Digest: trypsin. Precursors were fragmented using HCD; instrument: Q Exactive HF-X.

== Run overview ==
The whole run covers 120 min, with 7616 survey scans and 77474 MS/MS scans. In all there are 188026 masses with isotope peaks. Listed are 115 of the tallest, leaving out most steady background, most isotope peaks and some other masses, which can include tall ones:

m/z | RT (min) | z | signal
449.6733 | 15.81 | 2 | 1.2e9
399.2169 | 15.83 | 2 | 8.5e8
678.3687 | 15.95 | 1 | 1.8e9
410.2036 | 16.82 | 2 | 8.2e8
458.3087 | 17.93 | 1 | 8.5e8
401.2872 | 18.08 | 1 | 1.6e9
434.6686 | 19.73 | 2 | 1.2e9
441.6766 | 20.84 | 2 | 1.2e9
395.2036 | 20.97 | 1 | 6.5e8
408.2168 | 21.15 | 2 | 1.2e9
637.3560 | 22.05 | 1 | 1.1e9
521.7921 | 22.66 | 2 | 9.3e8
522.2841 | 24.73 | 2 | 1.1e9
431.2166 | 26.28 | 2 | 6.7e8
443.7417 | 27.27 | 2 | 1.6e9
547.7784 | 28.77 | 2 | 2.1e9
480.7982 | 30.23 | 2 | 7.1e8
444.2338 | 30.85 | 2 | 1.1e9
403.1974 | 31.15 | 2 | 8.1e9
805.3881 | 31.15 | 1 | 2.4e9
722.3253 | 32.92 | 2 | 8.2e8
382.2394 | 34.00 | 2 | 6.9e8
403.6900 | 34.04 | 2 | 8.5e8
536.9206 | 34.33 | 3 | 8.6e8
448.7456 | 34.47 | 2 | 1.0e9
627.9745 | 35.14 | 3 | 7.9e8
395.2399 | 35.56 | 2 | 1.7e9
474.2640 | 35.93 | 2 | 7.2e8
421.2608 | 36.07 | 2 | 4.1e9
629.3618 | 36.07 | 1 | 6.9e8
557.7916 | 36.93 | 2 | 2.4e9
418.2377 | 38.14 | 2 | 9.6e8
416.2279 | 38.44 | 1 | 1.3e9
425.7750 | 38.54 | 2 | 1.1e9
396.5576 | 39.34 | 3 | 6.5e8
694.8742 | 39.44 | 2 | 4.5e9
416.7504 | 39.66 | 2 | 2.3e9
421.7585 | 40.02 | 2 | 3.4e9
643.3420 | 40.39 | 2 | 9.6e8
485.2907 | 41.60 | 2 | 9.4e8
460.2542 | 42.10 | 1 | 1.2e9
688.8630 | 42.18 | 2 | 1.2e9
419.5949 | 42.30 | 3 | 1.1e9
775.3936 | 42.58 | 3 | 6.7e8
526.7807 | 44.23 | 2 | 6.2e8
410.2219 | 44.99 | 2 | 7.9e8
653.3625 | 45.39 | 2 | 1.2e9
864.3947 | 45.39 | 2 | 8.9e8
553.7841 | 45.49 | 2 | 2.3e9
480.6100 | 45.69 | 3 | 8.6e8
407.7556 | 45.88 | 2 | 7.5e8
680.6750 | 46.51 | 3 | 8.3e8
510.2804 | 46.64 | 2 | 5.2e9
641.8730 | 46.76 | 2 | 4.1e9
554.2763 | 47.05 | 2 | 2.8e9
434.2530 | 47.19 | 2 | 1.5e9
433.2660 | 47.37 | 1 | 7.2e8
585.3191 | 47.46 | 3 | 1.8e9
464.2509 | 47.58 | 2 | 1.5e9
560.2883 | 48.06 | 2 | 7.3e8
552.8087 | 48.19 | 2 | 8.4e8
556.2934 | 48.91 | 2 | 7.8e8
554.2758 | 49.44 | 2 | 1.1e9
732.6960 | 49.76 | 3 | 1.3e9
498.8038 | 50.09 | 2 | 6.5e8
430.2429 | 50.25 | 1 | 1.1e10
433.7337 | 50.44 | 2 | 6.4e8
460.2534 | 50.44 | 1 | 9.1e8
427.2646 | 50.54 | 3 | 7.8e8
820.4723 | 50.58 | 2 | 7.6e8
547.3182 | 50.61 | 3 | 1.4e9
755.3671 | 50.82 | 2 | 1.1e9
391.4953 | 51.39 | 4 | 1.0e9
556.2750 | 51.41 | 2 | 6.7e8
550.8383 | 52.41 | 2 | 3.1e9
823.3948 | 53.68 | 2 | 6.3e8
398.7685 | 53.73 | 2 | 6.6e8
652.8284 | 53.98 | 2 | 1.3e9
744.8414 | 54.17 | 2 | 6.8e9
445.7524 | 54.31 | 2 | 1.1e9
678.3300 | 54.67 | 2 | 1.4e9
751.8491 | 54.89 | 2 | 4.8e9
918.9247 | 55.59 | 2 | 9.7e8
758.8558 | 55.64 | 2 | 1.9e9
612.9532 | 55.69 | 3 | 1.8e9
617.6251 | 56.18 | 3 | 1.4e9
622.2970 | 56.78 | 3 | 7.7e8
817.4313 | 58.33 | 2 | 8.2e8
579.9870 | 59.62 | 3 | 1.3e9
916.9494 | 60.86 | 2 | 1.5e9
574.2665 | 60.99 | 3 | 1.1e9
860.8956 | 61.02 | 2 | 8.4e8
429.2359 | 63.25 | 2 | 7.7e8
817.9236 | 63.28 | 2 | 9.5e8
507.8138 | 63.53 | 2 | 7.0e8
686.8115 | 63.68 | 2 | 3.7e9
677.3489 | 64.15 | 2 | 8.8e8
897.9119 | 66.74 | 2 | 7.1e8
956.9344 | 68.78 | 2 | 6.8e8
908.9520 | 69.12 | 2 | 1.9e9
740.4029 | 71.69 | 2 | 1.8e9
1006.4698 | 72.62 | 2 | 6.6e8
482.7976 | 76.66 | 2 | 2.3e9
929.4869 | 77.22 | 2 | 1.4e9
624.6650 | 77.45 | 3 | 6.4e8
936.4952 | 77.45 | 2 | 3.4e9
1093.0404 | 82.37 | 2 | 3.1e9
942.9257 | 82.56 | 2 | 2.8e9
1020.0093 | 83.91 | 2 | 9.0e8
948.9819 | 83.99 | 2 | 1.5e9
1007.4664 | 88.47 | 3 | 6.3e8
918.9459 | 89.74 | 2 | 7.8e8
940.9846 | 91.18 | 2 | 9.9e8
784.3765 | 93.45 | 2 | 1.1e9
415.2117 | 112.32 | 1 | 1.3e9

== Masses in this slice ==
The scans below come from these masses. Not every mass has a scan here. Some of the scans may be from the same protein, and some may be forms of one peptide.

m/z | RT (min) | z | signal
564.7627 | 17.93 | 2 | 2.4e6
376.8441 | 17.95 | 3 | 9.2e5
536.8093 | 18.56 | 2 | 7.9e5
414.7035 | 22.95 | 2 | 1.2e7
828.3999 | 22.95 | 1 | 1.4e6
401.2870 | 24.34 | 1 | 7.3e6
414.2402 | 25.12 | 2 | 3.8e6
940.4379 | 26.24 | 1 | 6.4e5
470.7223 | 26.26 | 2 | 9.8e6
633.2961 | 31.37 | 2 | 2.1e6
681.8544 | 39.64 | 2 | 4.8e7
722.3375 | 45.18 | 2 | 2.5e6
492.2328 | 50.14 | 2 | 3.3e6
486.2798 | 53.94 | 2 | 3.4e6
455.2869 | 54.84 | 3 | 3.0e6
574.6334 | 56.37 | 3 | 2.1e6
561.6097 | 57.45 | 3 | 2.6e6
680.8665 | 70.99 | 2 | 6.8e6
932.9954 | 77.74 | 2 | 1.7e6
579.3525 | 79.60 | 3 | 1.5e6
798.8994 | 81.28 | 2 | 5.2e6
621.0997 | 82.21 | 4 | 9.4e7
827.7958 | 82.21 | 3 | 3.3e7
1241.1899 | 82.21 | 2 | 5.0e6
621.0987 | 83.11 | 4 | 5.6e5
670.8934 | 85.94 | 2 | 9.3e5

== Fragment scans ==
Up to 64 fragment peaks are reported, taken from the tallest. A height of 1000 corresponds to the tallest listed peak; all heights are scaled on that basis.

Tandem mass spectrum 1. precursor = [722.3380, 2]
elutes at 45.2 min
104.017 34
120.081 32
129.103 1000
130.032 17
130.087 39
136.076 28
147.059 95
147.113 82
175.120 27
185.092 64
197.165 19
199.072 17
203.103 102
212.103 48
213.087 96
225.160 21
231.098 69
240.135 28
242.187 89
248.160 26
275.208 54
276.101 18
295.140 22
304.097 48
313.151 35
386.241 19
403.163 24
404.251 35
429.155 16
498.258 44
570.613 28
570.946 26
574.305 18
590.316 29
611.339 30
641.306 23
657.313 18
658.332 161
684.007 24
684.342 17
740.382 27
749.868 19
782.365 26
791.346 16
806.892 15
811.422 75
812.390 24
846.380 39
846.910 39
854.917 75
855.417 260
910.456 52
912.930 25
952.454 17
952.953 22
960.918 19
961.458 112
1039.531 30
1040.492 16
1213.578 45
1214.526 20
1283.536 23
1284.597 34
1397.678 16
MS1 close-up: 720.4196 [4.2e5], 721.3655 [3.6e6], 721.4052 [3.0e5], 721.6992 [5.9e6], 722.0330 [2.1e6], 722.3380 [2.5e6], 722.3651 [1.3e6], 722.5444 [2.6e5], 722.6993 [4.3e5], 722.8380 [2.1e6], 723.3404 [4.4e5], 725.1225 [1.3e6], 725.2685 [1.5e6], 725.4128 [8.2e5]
Peak annotations: 147.11 = y1; 248.16 = y2; 498.26 = y4; 611.34 = y5; 740.38 = y6; 811.42 = y7; 1039.53 = y9; 1213.58 = y10; 231.10 = b2; 129.10 = y1-H2O; 130.09 = y1-NH3; 213.09 = b2-H2O; 203.10 = a2; 136.08 = imm. Y
Best hit: TEC[Propionamide]EVAEISYTK
Posterior probability: 90%

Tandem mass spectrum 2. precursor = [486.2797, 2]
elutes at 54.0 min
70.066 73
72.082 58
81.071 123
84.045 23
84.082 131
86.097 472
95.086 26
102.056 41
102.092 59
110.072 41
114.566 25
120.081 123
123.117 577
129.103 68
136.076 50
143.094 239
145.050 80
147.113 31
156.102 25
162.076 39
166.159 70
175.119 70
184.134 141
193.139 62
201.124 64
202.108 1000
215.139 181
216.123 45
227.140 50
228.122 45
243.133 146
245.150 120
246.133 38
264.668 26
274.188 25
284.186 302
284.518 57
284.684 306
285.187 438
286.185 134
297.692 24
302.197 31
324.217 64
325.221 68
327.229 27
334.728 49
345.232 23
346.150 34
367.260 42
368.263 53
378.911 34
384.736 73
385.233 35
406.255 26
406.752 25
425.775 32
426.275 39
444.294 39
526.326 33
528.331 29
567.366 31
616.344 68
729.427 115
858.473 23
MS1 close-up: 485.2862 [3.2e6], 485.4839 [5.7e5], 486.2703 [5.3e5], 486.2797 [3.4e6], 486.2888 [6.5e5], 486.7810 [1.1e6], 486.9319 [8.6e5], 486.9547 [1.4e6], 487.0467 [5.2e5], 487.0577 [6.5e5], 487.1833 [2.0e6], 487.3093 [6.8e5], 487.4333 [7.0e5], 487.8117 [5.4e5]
Peak annotations: 175.12 = y1; 444.29 = y4; 616.34 = y6; 729.43 = y7; 858.47 = y8; 243.13 = b2; 215.14 = a2; 72.08 = imm. V; 84.05 = imm. E-H2O; 86.10 = imm. L/I; 102.06 = imm. E
Best hit: IELGDVVAR
Posterior probability: 98%

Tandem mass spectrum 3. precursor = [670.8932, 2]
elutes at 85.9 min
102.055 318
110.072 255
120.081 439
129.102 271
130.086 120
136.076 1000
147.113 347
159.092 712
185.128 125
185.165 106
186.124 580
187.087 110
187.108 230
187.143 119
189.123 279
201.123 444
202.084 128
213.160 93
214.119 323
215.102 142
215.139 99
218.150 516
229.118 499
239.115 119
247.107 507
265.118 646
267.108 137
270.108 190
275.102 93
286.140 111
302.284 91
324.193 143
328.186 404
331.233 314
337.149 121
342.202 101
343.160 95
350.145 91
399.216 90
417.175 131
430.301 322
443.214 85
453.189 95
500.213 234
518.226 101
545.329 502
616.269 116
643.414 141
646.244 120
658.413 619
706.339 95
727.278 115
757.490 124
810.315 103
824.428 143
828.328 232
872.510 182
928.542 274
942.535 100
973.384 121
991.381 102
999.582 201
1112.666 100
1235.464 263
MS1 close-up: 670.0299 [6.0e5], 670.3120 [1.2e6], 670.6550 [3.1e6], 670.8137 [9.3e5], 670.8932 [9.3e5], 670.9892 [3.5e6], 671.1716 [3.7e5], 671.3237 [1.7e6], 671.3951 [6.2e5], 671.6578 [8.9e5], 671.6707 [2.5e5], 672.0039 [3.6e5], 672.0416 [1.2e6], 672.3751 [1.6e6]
Peak annotations: 147.11 = y1; 430.30 = y4; 643.41 = y7; 928.54 = y10; 999.58 = y11; 1112.67 = y12; 229.12 = b2; 342.20 = b3; 129.10 = y1-H2O; 130.09 = y1-NH3; 324.19 = b3-H2O; 102.06 = a1; 201.12 = a2
Best hit: EVLAGDIAAAIGLK
Posterior probability: 90%

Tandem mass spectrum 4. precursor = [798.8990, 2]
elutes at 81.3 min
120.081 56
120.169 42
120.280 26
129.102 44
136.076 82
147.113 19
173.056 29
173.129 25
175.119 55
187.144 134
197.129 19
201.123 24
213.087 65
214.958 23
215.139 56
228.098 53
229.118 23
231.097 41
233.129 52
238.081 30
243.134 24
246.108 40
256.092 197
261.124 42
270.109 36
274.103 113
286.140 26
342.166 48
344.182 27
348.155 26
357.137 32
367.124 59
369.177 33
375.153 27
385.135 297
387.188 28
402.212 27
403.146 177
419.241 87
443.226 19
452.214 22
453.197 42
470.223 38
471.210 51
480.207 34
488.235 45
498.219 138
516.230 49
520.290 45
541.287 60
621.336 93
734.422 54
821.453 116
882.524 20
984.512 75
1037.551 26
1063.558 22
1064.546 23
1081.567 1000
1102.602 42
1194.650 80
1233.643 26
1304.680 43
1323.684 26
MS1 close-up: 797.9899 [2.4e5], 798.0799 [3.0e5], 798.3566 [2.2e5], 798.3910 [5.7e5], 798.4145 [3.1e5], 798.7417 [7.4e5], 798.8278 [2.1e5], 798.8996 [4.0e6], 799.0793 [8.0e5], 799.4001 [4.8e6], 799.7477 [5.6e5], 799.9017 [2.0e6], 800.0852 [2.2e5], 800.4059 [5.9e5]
Peak annotations: 175.12 = y1; 419.24 = y3; 520.29 = y4; 621.34 = y5; 734.42 = y6; 821.45 = y7; 984.51 = y8; 1081.57 = y9; 541.29 = y9++; 1194.65 = y10; 1323.68 = y11; 173.06 = b2; 274.10 = b3; 403.15 = b4; 516.23 = b5; 402.21 = y3-NH3; 1063.56 = y9-H2O; 1064.55 = y9-NH3; 256.09 = b3-H2O; 385.14 = b4-H2O; 498.22 = b5-H2O; 246.11 = a3; 375.15 = a4; 488.24 = a5; 173.13 = SI-CO internal; 187.14 = IT-CO internal; 197.13 = IT-H2O internal; 201.12 = SI internal; 213.09 = TE-H2O internal; 215.14 = IT internal; 231.10 = TE internal; 233.13 = PY-CO internal; 243.13 = EL internal; 261.12 = PY internal; 344.18 = TEL internal; 348.16 = PYS internal; 120.08 = imm. F; 136.08 = imm. Y
Best hit: DGTELPYSITTPFR
Posterior probability: 99%

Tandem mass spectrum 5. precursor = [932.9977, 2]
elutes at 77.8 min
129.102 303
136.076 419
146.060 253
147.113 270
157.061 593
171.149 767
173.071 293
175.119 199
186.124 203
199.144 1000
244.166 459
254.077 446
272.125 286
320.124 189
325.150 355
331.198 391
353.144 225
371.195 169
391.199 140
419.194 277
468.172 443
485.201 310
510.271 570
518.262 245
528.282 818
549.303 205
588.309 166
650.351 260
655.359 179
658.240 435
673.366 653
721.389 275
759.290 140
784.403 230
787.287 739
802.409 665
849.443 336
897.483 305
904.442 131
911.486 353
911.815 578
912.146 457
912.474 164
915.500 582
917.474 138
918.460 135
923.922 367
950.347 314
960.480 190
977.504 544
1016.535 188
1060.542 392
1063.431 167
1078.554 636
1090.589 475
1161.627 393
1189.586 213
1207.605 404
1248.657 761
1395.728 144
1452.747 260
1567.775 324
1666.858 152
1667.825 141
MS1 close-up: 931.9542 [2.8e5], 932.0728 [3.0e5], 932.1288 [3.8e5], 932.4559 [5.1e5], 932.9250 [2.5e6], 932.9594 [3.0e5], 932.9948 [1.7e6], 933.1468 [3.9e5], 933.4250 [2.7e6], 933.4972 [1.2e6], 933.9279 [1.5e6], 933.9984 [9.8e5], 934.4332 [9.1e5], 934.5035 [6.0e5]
Peak annotations: 175.12 = y1; 977.50 = b8; 1090.59 = b9; 1161.63 = b10; 1248.66 = b11; 960.48 = b8-NH3
Best hit: IEALHQERIASLEAER
Posterior probability: 65%

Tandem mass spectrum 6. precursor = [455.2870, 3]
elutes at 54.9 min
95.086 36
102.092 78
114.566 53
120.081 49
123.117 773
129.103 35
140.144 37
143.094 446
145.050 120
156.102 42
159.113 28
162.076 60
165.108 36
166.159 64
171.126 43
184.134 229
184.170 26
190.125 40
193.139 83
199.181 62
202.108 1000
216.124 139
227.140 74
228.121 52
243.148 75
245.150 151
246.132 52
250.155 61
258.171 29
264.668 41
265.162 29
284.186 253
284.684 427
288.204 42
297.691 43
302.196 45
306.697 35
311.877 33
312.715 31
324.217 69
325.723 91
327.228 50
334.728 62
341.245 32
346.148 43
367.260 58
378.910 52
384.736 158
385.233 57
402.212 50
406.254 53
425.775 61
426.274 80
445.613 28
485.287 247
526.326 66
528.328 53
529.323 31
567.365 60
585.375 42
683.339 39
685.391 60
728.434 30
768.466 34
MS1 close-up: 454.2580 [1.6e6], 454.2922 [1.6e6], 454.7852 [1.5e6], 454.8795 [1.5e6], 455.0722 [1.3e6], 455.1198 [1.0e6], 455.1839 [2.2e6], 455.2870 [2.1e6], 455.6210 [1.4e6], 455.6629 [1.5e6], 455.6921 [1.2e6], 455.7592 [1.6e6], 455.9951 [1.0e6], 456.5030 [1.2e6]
Peak annotations: none made
Best hit: no reliable match

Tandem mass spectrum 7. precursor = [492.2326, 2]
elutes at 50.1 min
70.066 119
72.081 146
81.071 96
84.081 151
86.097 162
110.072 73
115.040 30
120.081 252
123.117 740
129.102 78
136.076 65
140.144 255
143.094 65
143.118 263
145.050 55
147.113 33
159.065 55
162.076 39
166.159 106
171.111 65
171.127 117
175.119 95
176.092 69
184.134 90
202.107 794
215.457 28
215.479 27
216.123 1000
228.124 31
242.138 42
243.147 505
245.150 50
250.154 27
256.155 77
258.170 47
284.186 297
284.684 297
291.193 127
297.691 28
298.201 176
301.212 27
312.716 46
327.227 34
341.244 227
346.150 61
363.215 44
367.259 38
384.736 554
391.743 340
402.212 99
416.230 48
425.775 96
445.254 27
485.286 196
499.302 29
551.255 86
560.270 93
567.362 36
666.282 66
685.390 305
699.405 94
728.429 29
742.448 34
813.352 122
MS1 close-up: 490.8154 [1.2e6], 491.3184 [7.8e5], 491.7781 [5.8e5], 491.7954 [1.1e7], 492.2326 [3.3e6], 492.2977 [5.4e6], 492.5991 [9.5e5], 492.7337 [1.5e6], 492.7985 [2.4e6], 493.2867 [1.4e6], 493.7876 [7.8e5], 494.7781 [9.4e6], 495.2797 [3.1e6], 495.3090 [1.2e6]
Peak annotations: 175.12 = y1; 551.26 = y4; 666.28 = y5; 813.35 = y6; 171.11 = b2; 143.12 = a2; 72.08 = imm. V; 120.08 = imm. F
Best hit: AVFDNFDR
Posterior probability: 90%

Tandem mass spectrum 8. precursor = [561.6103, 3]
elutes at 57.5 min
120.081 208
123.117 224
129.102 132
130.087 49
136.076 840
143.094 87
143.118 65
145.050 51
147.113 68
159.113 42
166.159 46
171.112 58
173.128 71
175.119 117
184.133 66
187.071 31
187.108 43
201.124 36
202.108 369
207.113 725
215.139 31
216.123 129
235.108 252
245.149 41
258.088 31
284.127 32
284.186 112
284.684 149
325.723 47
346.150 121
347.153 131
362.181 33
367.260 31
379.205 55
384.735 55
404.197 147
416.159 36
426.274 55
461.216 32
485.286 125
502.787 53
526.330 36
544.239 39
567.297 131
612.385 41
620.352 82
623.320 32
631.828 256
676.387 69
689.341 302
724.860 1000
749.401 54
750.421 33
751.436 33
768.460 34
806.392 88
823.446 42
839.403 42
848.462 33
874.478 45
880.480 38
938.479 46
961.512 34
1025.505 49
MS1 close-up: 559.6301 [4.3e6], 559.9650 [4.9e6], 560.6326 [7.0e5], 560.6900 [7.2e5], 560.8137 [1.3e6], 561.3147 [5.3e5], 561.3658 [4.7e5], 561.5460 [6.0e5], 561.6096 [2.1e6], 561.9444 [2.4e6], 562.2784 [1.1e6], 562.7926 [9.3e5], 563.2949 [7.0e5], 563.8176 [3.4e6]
Peak annotations: 175.12 = y1; 379.21 = y3; 620.35 = y6; 749.40 = y7; 848.46 = y8; 502.79 = y9++; 631.83 = y11++; 689.34 = y12++; 724.86 = y13++; 806.39 = y14++; 235.11 = b2; 362.18 = y3-NH3; 623.32 = y11-NH3++; 207.11 = a2; 187.07 = AS[Formyl] internal; 120.08 = imm. F; 136.08 = imm. Y
Best hit: AYAS[Formyl]EERVEGAIFGR
Posterior probability: 90%

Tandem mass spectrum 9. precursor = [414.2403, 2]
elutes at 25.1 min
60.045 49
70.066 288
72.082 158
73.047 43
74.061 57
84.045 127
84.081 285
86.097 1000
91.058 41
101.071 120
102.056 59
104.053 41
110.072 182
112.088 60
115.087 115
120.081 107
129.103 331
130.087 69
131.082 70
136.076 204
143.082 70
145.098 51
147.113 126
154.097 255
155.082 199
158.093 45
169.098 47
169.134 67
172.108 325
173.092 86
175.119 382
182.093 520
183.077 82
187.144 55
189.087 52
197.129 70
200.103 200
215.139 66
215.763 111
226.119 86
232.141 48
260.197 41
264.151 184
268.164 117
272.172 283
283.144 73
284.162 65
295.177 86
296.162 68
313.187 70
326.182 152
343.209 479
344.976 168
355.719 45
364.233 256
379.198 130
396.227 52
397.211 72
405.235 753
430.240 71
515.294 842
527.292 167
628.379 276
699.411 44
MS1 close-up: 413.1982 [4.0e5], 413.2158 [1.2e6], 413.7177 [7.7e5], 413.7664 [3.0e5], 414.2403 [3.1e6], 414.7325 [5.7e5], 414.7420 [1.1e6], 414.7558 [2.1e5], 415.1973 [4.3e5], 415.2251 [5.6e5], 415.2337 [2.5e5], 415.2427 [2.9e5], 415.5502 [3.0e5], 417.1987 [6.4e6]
Peak annotations: 175.12 = y1; 343.21 = y3; 515.29 = y5; 628.38 = y6; 699.41 = y7; 200.10 = b2; 313.19 = b3; 158.09 = y1-NH3; 326.18 = y3-NH3; 182.09 = b2-H2O; 183.08 = b2-NH3; 295.18 = b3-H2O; 296.16 = b3-NH3; 396.23 = b4-H2O; 397.21 = b4-NH3; 101.07 = a1; 172.11 = a2; 405.24 = prec-H2O++; 145.10 = TA-CO internal; 155.08 = TA-H2O internal; 169.10 = AP internal; 173.09 = TA internal; 187.14 = IT-CO internal; 197.13 = IT-H2O internal; 215.14 = IT internal; 70.07 = imm. P; 74.06 = imm. T; 84.05 = imm. Q-NH3; 86.10 = imm. L/I; 112.09 = imm. R-NH3
Best hit: QAITAPAR
Posterior probability: 99%

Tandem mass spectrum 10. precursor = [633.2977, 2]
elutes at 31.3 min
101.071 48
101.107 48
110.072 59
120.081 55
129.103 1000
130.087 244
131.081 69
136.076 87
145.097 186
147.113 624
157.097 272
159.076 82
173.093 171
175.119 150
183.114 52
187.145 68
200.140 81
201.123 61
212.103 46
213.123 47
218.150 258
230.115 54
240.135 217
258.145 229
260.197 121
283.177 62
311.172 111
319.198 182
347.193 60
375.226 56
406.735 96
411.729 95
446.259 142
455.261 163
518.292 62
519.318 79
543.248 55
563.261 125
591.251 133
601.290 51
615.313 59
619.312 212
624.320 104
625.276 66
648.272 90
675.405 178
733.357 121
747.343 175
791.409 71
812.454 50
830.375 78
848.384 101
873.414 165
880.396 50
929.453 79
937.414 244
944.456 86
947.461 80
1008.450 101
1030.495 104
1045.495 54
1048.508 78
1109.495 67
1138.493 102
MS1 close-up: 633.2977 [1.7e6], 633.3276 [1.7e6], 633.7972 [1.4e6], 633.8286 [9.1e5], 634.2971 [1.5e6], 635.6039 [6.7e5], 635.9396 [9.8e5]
Peak annotations: 147.11 = y1; 260.20 = y2; 375.23 = y3; 619.31 = y5; 733.36 = y6; 880.40 = y7; 937.41 = y8; 1008.45 = y9; 1109.50 = y10; 157.10 = b2; 258.15 = b3; 130.09 = y1-NH3; 873.41 = y8-CH4SO; 944.46 = y9-CH4SO; 1045.50 = y10-CH4SO; 240.14 = b3-H2O; 311.17 = b4-H2O; 129.10 = a2; 145.10 = TA-CO internal; 173.09 = TA internal; 183.11 = VT-H2O internal; 201.12 = VT internal; 212.10 = NP internal; 230.12 = TAG internal; 101.11 = imm. K
Best hit: GVTAGM[Oxidation]NPM[Oxidation]DLK
Posterior probability: 99%

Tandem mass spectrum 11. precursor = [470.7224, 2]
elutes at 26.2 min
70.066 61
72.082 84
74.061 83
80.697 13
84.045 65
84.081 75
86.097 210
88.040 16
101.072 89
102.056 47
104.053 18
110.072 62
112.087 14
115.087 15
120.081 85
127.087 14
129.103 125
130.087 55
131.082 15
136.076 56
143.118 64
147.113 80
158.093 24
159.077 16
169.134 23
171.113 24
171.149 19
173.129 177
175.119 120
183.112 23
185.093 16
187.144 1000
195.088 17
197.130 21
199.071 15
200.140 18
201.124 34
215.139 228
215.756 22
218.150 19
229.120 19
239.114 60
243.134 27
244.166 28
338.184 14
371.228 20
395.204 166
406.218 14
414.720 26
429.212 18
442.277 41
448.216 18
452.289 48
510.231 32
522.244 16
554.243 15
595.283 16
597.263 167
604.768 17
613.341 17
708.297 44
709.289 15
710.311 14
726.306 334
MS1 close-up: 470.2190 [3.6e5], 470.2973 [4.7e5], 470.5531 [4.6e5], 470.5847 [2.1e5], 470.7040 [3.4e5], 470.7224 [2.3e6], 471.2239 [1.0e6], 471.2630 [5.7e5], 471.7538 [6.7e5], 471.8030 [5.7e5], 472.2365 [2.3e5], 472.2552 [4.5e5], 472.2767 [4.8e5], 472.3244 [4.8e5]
Peak annotations: 175.12 = y1; 338.18 = y2; 395.20 = y3; 510.23 = y4; 597.26 = y5; 726.31 = y6; 215.14 = b2; 158.09 = y1-NH3; 708.30 = y6-H2O; 197.13 = b2-H2O; 74.06 = a1; 187.14 = a2; 243.13 = LE internal; 84.05 = imm. E-H2O; 86.10 = imm. L/I; 88.04 = imm. D; 102.06 = imm. E; 112.09 = imm. R-NH3; 136.08 = imm. Y
Best hit: TLESDGYR
Posterior probability: 99%

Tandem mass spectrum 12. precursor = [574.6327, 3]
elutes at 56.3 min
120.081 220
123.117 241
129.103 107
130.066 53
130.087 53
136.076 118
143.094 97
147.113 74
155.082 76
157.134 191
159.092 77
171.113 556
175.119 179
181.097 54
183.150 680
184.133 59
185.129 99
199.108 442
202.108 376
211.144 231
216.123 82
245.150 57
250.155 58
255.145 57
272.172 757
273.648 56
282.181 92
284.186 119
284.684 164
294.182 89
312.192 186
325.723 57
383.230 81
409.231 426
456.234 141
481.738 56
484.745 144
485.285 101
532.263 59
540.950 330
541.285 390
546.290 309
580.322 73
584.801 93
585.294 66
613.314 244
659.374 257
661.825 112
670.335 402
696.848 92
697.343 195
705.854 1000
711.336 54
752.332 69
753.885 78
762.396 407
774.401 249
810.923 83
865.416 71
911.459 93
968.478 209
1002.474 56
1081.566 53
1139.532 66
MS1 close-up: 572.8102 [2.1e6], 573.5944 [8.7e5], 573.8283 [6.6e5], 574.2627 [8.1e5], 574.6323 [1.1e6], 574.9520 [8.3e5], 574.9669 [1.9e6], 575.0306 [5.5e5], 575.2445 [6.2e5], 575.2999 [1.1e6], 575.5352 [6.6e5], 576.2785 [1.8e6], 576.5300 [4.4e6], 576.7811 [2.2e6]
Peak annotations: 175.12 = y1; 272.17 = y2; 409.23 = y3; 546.29 = y4; 273.65 = y4++; 659.37 = y5; 774.40 = y6; 911.46 = y7; 456.23 = y7++; 968.48 = y8; 484.75 = y8++; 1081.57 = y9; 541.29 = y9++; 584.80 = y10++; 613.31 = y11++; 670.34 = y12++; 705.85 = y13++; 762.40 = y14++; 810.92 = y15++; 540.95 = y15+++; 199.11 = b2; 312.19 = b3; 383.23 = b4; 532.26 = b11++; 255.15 = y2-NH3; 661.83 = y12-NH3++; 696.85 = y13-H2O++; 697.34 = y13-NH3++; 753.89 = y14-NH3++; 181.10 = b2-H2O; 294.18 = b3-H2O; 171.11 = a2; 157.13 = IA-CO internal; 183.15 = PI-CO internal; 185.13 = IA internal; 211.14 = PI internal; 282.18 = PIA internal
Best hit: TPIANGSLGHDIHHPR
Posterior probability: 99%

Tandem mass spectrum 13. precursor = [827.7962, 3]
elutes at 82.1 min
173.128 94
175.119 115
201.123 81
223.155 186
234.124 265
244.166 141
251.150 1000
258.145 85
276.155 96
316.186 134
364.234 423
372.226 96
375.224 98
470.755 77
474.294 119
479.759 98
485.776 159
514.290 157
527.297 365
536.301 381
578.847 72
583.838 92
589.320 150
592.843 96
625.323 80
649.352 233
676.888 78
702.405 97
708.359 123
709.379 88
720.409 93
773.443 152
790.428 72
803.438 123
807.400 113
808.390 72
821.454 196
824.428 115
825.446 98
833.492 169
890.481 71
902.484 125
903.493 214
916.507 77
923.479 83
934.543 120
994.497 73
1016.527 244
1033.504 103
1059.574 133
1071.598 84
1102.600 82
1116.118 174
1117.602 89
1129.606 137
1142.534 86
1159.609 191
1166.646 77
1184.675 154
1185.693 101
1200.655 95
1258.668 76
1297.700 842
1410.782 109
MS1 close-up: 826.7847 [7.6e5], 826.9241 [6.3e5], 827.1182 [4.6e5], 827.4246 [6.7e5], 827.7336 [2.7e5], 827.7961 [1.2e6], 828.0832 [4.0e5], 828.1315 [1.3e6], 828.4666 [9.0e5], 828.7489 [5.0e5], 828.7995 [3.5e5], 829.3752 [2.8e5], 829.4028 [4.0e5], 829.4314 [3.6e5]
Peak annotations: none made
Best hit: no confident match

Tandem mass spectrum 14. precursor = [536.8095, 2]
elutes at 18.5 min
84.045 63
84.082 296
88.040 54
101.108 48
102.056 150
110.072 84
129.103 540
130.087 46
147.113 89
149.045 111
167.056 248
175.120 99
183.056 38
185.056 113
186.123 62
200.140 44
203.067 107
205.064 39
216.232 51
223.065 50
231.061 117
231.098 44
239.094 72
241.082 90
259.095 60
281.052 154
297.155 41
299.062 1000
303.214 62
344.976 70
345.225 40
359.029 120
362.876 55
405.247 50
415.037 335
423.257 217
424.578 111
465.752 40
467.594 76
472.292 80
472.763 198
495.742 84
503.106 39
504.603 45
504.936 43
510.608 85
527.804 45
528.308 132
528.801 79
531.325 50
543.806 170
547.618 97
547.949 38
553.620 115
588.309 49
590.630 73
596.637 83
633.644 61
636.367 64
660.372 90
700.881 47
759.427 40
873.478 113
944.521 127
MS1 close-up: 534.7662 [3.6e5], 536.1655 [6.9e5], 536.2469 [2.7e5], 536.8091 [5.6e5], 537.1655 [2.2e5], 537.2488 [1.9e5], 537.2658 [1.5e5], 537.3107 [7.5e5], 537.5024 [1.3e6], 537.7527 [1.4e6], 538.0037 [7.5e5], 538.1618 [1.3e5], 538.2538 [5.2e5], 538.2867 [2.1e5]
Peak annotations: 147.11 = y1; 303.21 = y2; 531.33 = y4; 660.37 = y5; 759.43 = y6; 873.48 = y7; 944.52 = y8; 472.76 = y8++; 200.14 = b2; 129.10 = y1-H2O; 130.09 = y1-NH3; 297.16 = b3-NH3; 101.11 = a1; 527.80 = prec-H2O++; 84.05 = imm. E-H2O; 84.08 = imm. K-NH3; 88.04 = imm. D; 102.06 = imm. E
Best hit: KANVEIDRK
Posterior probability: 90%

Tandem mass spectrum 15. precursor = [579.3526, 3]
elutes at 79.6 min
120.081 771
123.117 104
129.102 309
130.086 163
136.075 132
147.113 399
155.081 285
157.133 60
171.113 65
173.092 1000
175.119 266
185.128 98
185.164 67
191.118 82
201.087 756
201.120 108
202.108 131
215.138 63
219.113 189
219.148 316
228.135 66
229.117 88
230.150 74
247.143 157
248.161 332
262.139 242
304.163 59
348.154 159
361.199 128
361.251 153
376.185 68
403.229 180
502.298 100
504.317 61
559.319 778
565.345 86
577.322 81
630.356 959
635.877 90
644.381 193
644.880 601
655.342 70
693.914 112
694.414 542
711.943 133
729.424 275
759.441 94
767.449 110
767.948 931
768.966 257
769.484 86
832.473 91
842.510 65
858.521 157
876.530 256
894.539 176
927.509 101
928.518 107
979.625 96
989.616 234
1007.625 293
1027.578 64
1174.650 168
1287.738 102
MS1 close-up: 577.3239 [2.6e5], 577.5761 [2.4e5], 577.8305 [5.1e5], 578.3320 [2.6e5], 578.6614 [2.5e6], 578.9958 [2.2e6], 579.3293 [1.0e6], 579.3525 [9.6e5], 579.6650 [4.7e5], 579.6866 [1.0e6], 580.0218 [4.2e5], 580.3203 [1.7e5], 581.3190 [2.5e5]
Peak annotations: 175.12 = y1; 304.16 = y2; 403.23 = y3; 502.30 = y4; 559.32 = y5; 630.36 = y6; 729.42 = y7; 842.51 = y8; 711.94 = y13++; 201.09 = b2; 894.54 = b8; 1007.63 = b9; 504.32 = b9++; 565.35 = b5-H2O; 876.53 = b8-H2O; 989.62 = b9-H2O; 173.09 = a2; 979.63 = a9; 228.14 = VAG internal
Best hit: EALLRPLTLVAGVVER
Posterior probability: 99%

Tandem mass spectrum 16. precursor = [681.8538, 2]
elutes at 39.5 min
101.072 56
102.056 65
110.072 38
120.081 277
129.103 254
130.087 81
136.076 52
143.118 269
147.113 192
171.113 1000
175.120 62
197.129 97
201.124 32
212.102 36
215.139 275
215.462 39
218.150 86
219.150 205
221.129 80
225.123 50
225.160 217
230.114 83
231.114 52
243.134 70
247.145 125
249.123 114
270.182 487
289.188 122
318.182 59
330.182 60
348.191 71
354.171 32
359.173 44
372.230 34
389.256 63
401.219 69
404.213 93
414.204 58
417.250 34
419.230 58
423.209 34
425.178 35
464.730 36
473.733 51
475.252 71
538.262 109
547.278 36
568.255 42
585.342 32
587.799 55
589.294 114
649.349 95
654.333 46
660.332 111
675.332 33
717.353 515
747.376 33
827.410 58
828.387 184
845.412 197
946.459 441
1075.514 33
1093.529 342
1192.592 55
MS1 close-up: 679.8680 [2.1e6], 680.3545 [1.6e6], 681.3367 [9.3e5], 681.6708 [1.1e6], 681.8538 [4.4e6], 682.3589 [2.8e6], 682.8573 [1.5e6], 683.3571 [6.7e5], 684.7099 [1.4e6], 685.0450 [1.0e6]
Peak annotations: 147.11 = y1; 218.15 = y2; 289.19 = y3; 404.21 = y4; 475.25 = y5; 589.29 = y6; 660.33 = y7; 717.35 = y8; 845.41 = y9; 423.21 = y9++; 946.46 = y10; 473.73 = y10++; 1093.53 = y11; 1192.59 = y12; 171.11 = b2; 270.18 = b3; 417.25 = b4; 129.10 = y1-H2O; 130.09 = y1-NH3; 201.12 = y2-NH3; 828.39 = y9-NH3; 414.20 = y9-H2O++; 464.73 = y10-H2O++; 1075.51 = y11-H2O; 538.26 = y11-H2O++; 587.80 = y12-H2O++; 143.12 = a2; 389.26 = a4; 212.10 = TQ-H2O internal; 219.15 = VF-CO internal; 221.13 = FT-CO internal; 230.11 = TQ internal; 231.11 = FT-H2O internal; 247.15 = VF internal; 249.12 = FT internal; 318.18 = AVF internal; 330.18 = VFT-H2O internal; 348.19 = VFT internal; 419.23 = AVFT internal; 101.07 = imm. Q; 120.08 = imm. F
Best hit: VAVFTQGANADAAK
Posterior probability: 99%

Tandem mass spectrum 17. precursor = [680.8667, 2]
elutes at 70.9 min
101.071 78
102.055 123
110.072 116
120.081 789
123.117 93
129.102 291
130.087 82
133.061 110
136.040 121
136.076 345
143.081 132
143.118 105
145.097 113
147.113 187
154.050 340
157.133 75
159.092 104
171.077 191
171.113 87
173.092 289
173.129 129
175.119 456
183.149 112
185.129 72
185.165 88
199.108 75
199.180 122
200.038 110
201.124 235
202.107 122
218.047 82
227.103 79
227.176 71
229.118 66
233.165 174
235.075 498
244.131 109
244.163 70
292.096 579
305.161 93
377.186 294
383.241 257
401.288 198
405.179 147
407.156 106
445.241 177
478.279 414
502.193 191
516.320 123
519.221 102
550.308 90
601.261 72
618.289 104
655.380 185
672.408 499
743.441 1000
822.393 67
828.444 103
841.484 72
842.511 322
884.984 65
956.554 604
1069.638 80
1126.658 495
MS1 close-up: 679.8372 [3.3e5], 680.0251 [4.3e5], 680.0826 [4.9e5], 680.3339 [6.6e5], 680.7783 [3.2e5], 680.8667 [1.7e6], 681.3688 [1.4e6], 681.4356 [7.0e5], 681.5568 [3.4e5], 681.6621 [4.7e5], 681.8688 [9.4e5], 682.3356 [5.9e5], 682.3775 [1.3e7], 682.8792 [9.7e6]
Peak annotations: 175.12 = y1; 401.29 = y3; 516.32 = y4; 672.41 = y6; 743.44 = y7; 842.51 = y8; 956.55 = y9; 1069.64 = y10; 1126.66 = y11; 235.08 = b2; 292.10 = b3; 405.18 = b4; 519.22 = b5; 618.29 = b6; 655.38 = y6-NH3; 502.19 = b5-NH3; 601.26 = b6-NH3; 377.19 = a4; 143.12 = GL-CO internal; 171.11 = GL internal; 199.18 = LL-CO internal; 201.12 = DL-CO internal; 227.18 = LL internal; 229.12 = DL internal
Best hit: AM[Dioxidation]GLNVAGVDLLR
Posterior probability: 90%

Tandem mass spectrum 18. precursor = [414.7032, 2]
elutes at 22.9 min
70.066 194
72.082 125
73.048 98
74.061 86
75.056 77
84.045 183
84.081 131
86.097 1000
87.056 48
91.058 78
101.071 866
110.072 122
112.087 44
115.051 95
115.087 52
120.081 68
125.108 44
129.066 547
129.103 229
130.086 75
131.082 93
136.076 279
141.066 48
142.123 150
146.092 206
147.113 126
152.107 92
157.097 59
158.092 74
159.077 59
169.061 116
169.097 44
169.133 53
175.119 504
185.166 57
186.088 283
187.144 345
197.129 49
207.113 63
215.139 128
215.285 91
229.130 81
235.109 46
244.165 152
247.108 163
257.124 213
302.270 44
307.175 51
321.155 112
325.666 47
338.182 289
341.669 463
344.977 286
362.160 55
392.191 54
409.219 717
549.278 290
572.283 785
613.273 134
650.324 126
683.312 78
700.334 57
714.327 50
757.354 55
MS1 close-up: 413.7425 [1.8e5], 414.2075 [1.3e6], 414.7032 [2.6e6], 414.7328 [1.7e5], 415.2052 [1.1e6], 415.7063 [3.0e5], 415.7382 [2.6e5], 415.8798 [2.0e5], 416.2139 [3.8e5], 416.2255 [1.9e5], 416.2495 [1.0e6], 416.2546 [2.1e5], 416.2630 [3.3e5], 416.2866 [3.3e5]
Peak annotations: 175.12 = y1; 338.18 = y2; 409.22 = y3; 572.28 = y4; 129.07 = b2; 257.12 = b3; 158.09 = y1-NH3; 321.16 = y2-NH3; 392.19 = y3-NH3; 683.31 = y5-NH3; 101.07 = a2; 229.13 = a3; 186.09 = GQ internal; 207.11 = YA-CO internal; 235.11 = YA internal; 84.05 = imm. Q-NH3; 112.09 = imm. R-NH3; 136.08 = imm. Y
Best hit: AGQYAYR
Posterior probability: 95%

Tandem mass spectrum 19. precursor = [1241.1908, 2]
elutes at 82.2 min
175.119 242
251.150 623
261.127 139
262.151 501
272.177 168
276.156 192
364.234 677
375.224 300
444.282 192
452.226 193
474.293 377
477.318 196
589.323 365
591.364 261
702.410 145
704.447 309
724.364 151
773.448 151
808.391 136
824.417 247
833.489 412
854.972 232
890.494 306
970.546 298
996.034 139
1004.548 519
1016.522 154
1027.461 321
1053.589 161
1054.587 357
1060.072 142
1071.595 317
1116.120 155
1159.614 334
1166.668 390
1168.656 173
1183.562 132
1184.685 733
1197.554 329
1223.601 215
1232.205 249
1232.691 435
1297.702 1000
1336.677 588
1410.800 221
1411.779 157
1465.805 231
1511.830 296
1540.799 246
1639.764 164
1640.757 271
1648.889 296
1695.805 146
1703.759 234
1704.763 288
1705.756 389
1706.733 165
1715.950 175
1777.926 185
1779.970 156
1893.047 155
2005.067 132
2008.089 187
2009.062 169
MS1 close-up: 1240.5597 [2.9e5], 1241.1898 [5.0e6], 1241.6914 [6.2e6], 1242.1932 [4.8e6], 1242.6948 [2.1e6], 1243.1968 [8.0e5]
Peak annotations: none made
Best hit: unknown

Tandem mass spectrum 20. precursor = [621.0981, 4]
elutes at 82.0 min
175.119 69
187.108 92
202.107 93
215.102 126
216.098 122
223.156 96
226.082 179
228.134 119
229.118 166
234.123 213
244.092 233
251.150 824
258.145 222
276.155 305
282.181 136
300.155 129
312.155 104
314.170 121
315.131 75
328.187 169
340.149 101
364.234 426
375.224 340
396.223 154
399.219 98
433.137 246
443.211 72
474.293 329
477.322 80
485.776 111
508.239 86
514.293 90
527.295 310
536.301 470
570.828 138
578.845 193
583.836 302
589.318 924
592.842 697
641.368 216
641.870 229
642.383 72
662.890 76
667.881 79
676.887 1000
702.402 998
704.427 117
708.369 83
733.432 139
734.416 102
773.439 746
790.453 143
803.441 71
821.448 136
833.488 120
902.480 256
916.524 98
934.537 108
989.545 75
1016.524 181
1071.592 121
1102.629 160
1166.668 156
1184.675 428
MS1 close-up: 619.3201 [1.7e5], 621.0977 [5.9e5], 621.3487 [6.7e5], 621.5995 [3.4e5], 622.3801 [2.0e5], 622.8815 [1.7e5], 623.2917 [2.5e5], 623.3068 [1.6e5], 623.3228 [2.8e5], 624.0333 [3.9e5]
Peak annotations: none made
Best hit: not identified

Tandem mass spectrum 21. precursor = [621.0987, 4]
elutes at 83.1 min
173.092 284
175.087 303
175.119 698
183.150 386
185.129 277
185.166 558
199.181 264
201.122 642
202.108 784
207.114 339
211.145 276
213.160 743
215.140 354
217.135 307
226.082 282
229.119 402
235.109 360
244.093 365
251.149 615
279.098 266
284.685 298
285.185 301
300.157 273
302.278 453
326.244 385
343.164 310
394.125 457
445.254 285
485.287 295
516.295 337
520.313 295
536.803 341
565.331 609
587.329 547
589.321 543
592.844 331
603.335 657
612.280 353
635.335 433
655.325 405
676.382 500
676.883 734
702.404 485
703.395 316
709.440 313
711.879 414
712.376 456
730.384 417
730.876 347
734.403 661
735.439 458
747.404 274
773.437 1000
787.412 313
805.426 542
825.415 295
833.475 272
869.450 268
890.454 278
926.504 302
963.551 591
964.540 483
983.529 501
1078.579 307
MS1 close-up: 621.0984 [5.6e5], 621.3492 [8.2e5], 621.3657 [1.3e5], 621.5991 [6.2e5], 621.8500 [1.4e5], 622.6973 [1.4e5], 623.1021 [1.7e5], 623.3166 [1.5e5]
Peak annotations: none made
Best hit: no confident match

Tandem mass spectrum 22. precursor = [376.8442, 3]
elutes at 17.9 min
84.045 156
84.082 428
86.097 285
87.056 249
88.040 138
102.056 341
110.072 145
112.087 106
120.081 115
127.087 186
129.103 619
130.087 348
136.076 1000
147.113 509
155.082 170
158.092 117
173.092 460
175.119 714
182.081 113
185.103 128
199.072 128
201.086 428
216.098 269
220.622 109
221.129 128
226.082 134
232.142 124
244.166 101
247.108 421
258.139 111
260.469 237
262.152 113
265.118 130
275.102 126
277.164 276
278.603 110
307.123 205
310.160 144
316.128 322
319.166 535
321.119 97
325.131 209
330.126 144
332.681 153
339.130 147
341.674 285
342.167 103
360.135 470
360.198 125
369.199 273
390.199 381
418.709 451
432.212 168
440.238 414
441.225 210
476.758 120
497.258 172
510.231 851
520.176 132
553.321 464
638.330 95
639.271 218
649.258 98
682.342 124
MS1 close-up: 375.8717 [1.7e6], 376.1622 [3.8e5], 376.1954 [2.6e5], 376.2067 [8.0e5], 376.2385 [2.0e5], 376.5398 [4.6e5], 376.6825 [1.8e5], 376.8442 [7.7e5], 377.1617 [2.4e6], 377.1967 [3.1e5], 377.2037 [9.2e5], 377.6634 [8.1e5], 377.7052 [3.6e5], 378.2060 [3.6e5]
Peak annotations: 175.12 = y1; 360.20 = y3; 497.26 = y4; 682.34 = y6; 341.67 = y6++; 390.20 = y7++; 260.47 = y7+++; 418.71 = y8++; 158.09 = y1-NH3; 275.10 = b2-H2O; 102.06 = a1; 265.12 = a2; 84.05 = imm. E-H2O; 110.07 = imm. H; 112.09 = imm. R-NH3; 136.08 = imm. Y
Best hit: EYGPGQHGQR
Posterior probability: 99%

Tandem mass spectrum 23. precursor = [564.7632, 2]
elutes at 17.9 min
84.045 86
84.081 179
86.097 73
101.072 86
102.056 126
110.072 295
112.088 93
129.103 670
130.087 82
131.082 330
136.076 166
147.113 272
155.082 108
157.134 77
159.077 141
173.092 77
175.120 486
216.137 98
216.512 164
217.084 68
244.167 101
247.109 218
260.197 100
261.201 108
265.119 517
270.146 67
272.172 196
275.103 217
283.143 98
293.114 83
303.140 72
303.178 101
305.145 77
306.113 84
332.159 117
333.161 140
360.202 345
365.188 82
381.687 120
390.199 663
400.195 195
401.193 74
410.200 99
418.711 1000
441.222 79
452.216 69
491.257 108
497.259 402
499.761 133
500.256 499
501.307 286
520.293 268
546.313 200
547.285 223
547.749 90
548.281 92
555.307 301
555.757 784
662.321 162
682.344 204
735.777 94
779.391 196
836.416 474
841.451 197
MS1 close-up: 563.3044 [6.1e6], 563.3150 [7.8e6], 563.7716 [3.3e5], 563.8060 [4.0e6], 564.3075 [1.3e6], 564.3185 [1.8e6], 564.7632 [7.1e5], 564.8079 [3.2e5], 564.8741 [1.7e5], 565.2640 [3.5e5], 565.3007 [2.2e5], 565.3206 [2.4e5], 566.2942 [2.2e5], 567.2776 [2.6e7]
The same neutral mass as scan 22, at another charge and at about the same time. Shared peaks include scan 22's y1, y3, y4, y6, y7++ and y8++.
Peak annotations: 175.12 = y1; 303.18 = y2; 360.20 = y3; 497.26 = y4; 682.34 = y6; 779.39 = y7; 390.20 = y7++; 836.42 = y8; 418.71 = y8++; 293.11 = b2; 333.16 = y6-NH3++; 381.69 = y7-NH3++; 410.20 = y8-NH3++; 275.10 = b2-H2O; 102.06 = a1; 265.12 = a2; 555.76 = prec-H2O++; 155.08 = GP internal; 283.14 = PGQ internal; 84.05 = imm. E-H2O; 101.07 = imm. Q; 110.07 = imm. H; 112.09 = imm. R-NH3; 136.08 = imm. Y
Best hit: EYGPGQHGQR
Posterior probability: 99%

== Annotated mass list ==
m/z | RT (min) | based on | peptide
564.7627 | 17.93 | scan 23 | EYGPGQHGQR
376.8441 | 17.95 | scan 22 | EYGPGQHGQR
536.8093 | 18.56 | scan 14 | KANVEIDRK
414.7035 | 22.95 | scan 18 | AGQYAYR
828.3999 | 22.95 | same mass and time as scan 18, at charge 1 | AGQYAYR
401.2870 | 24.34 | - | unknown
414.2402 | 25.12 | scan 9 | QAITAPAR
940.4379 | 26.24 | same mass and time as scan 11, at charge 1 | TLESDGYR
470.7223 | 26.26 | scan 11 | TLESDGYR
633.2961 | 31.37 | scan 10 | GVTAGM[Oxidation]NPM[Oxidation]DLK
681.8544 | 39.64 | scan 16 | VAVFTQGANADAAK
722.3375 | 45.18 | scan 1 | TEC[Propionamide]EVAEISYTK
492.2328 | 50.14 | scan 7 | AVFDNFDR
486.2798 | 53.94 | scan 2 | IELGDVVAR
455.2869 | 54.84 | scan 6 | unknown
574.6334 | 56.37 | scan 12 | TPIANGSLGHDIHHPR
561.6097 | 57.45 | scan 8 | AYAS[Formyl]EERVEGAIFGR
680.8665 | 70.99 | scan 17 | AM[Dioxidation]GLNVAGVDLLR
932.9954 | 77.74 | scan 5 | IEALHQERIASLEAER (uncertain)
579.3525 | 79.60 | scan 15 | EALLRPLTLVAGVVER
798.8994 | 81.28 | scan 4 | DGTELPYSITTPFR
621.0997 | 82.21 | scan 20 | unknown
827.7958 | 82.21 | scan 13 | unknown
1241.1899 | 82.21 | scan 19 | unknown
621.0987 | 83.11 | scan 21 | unknown
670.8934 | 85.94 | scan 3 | EVLAGDIAAAIGLK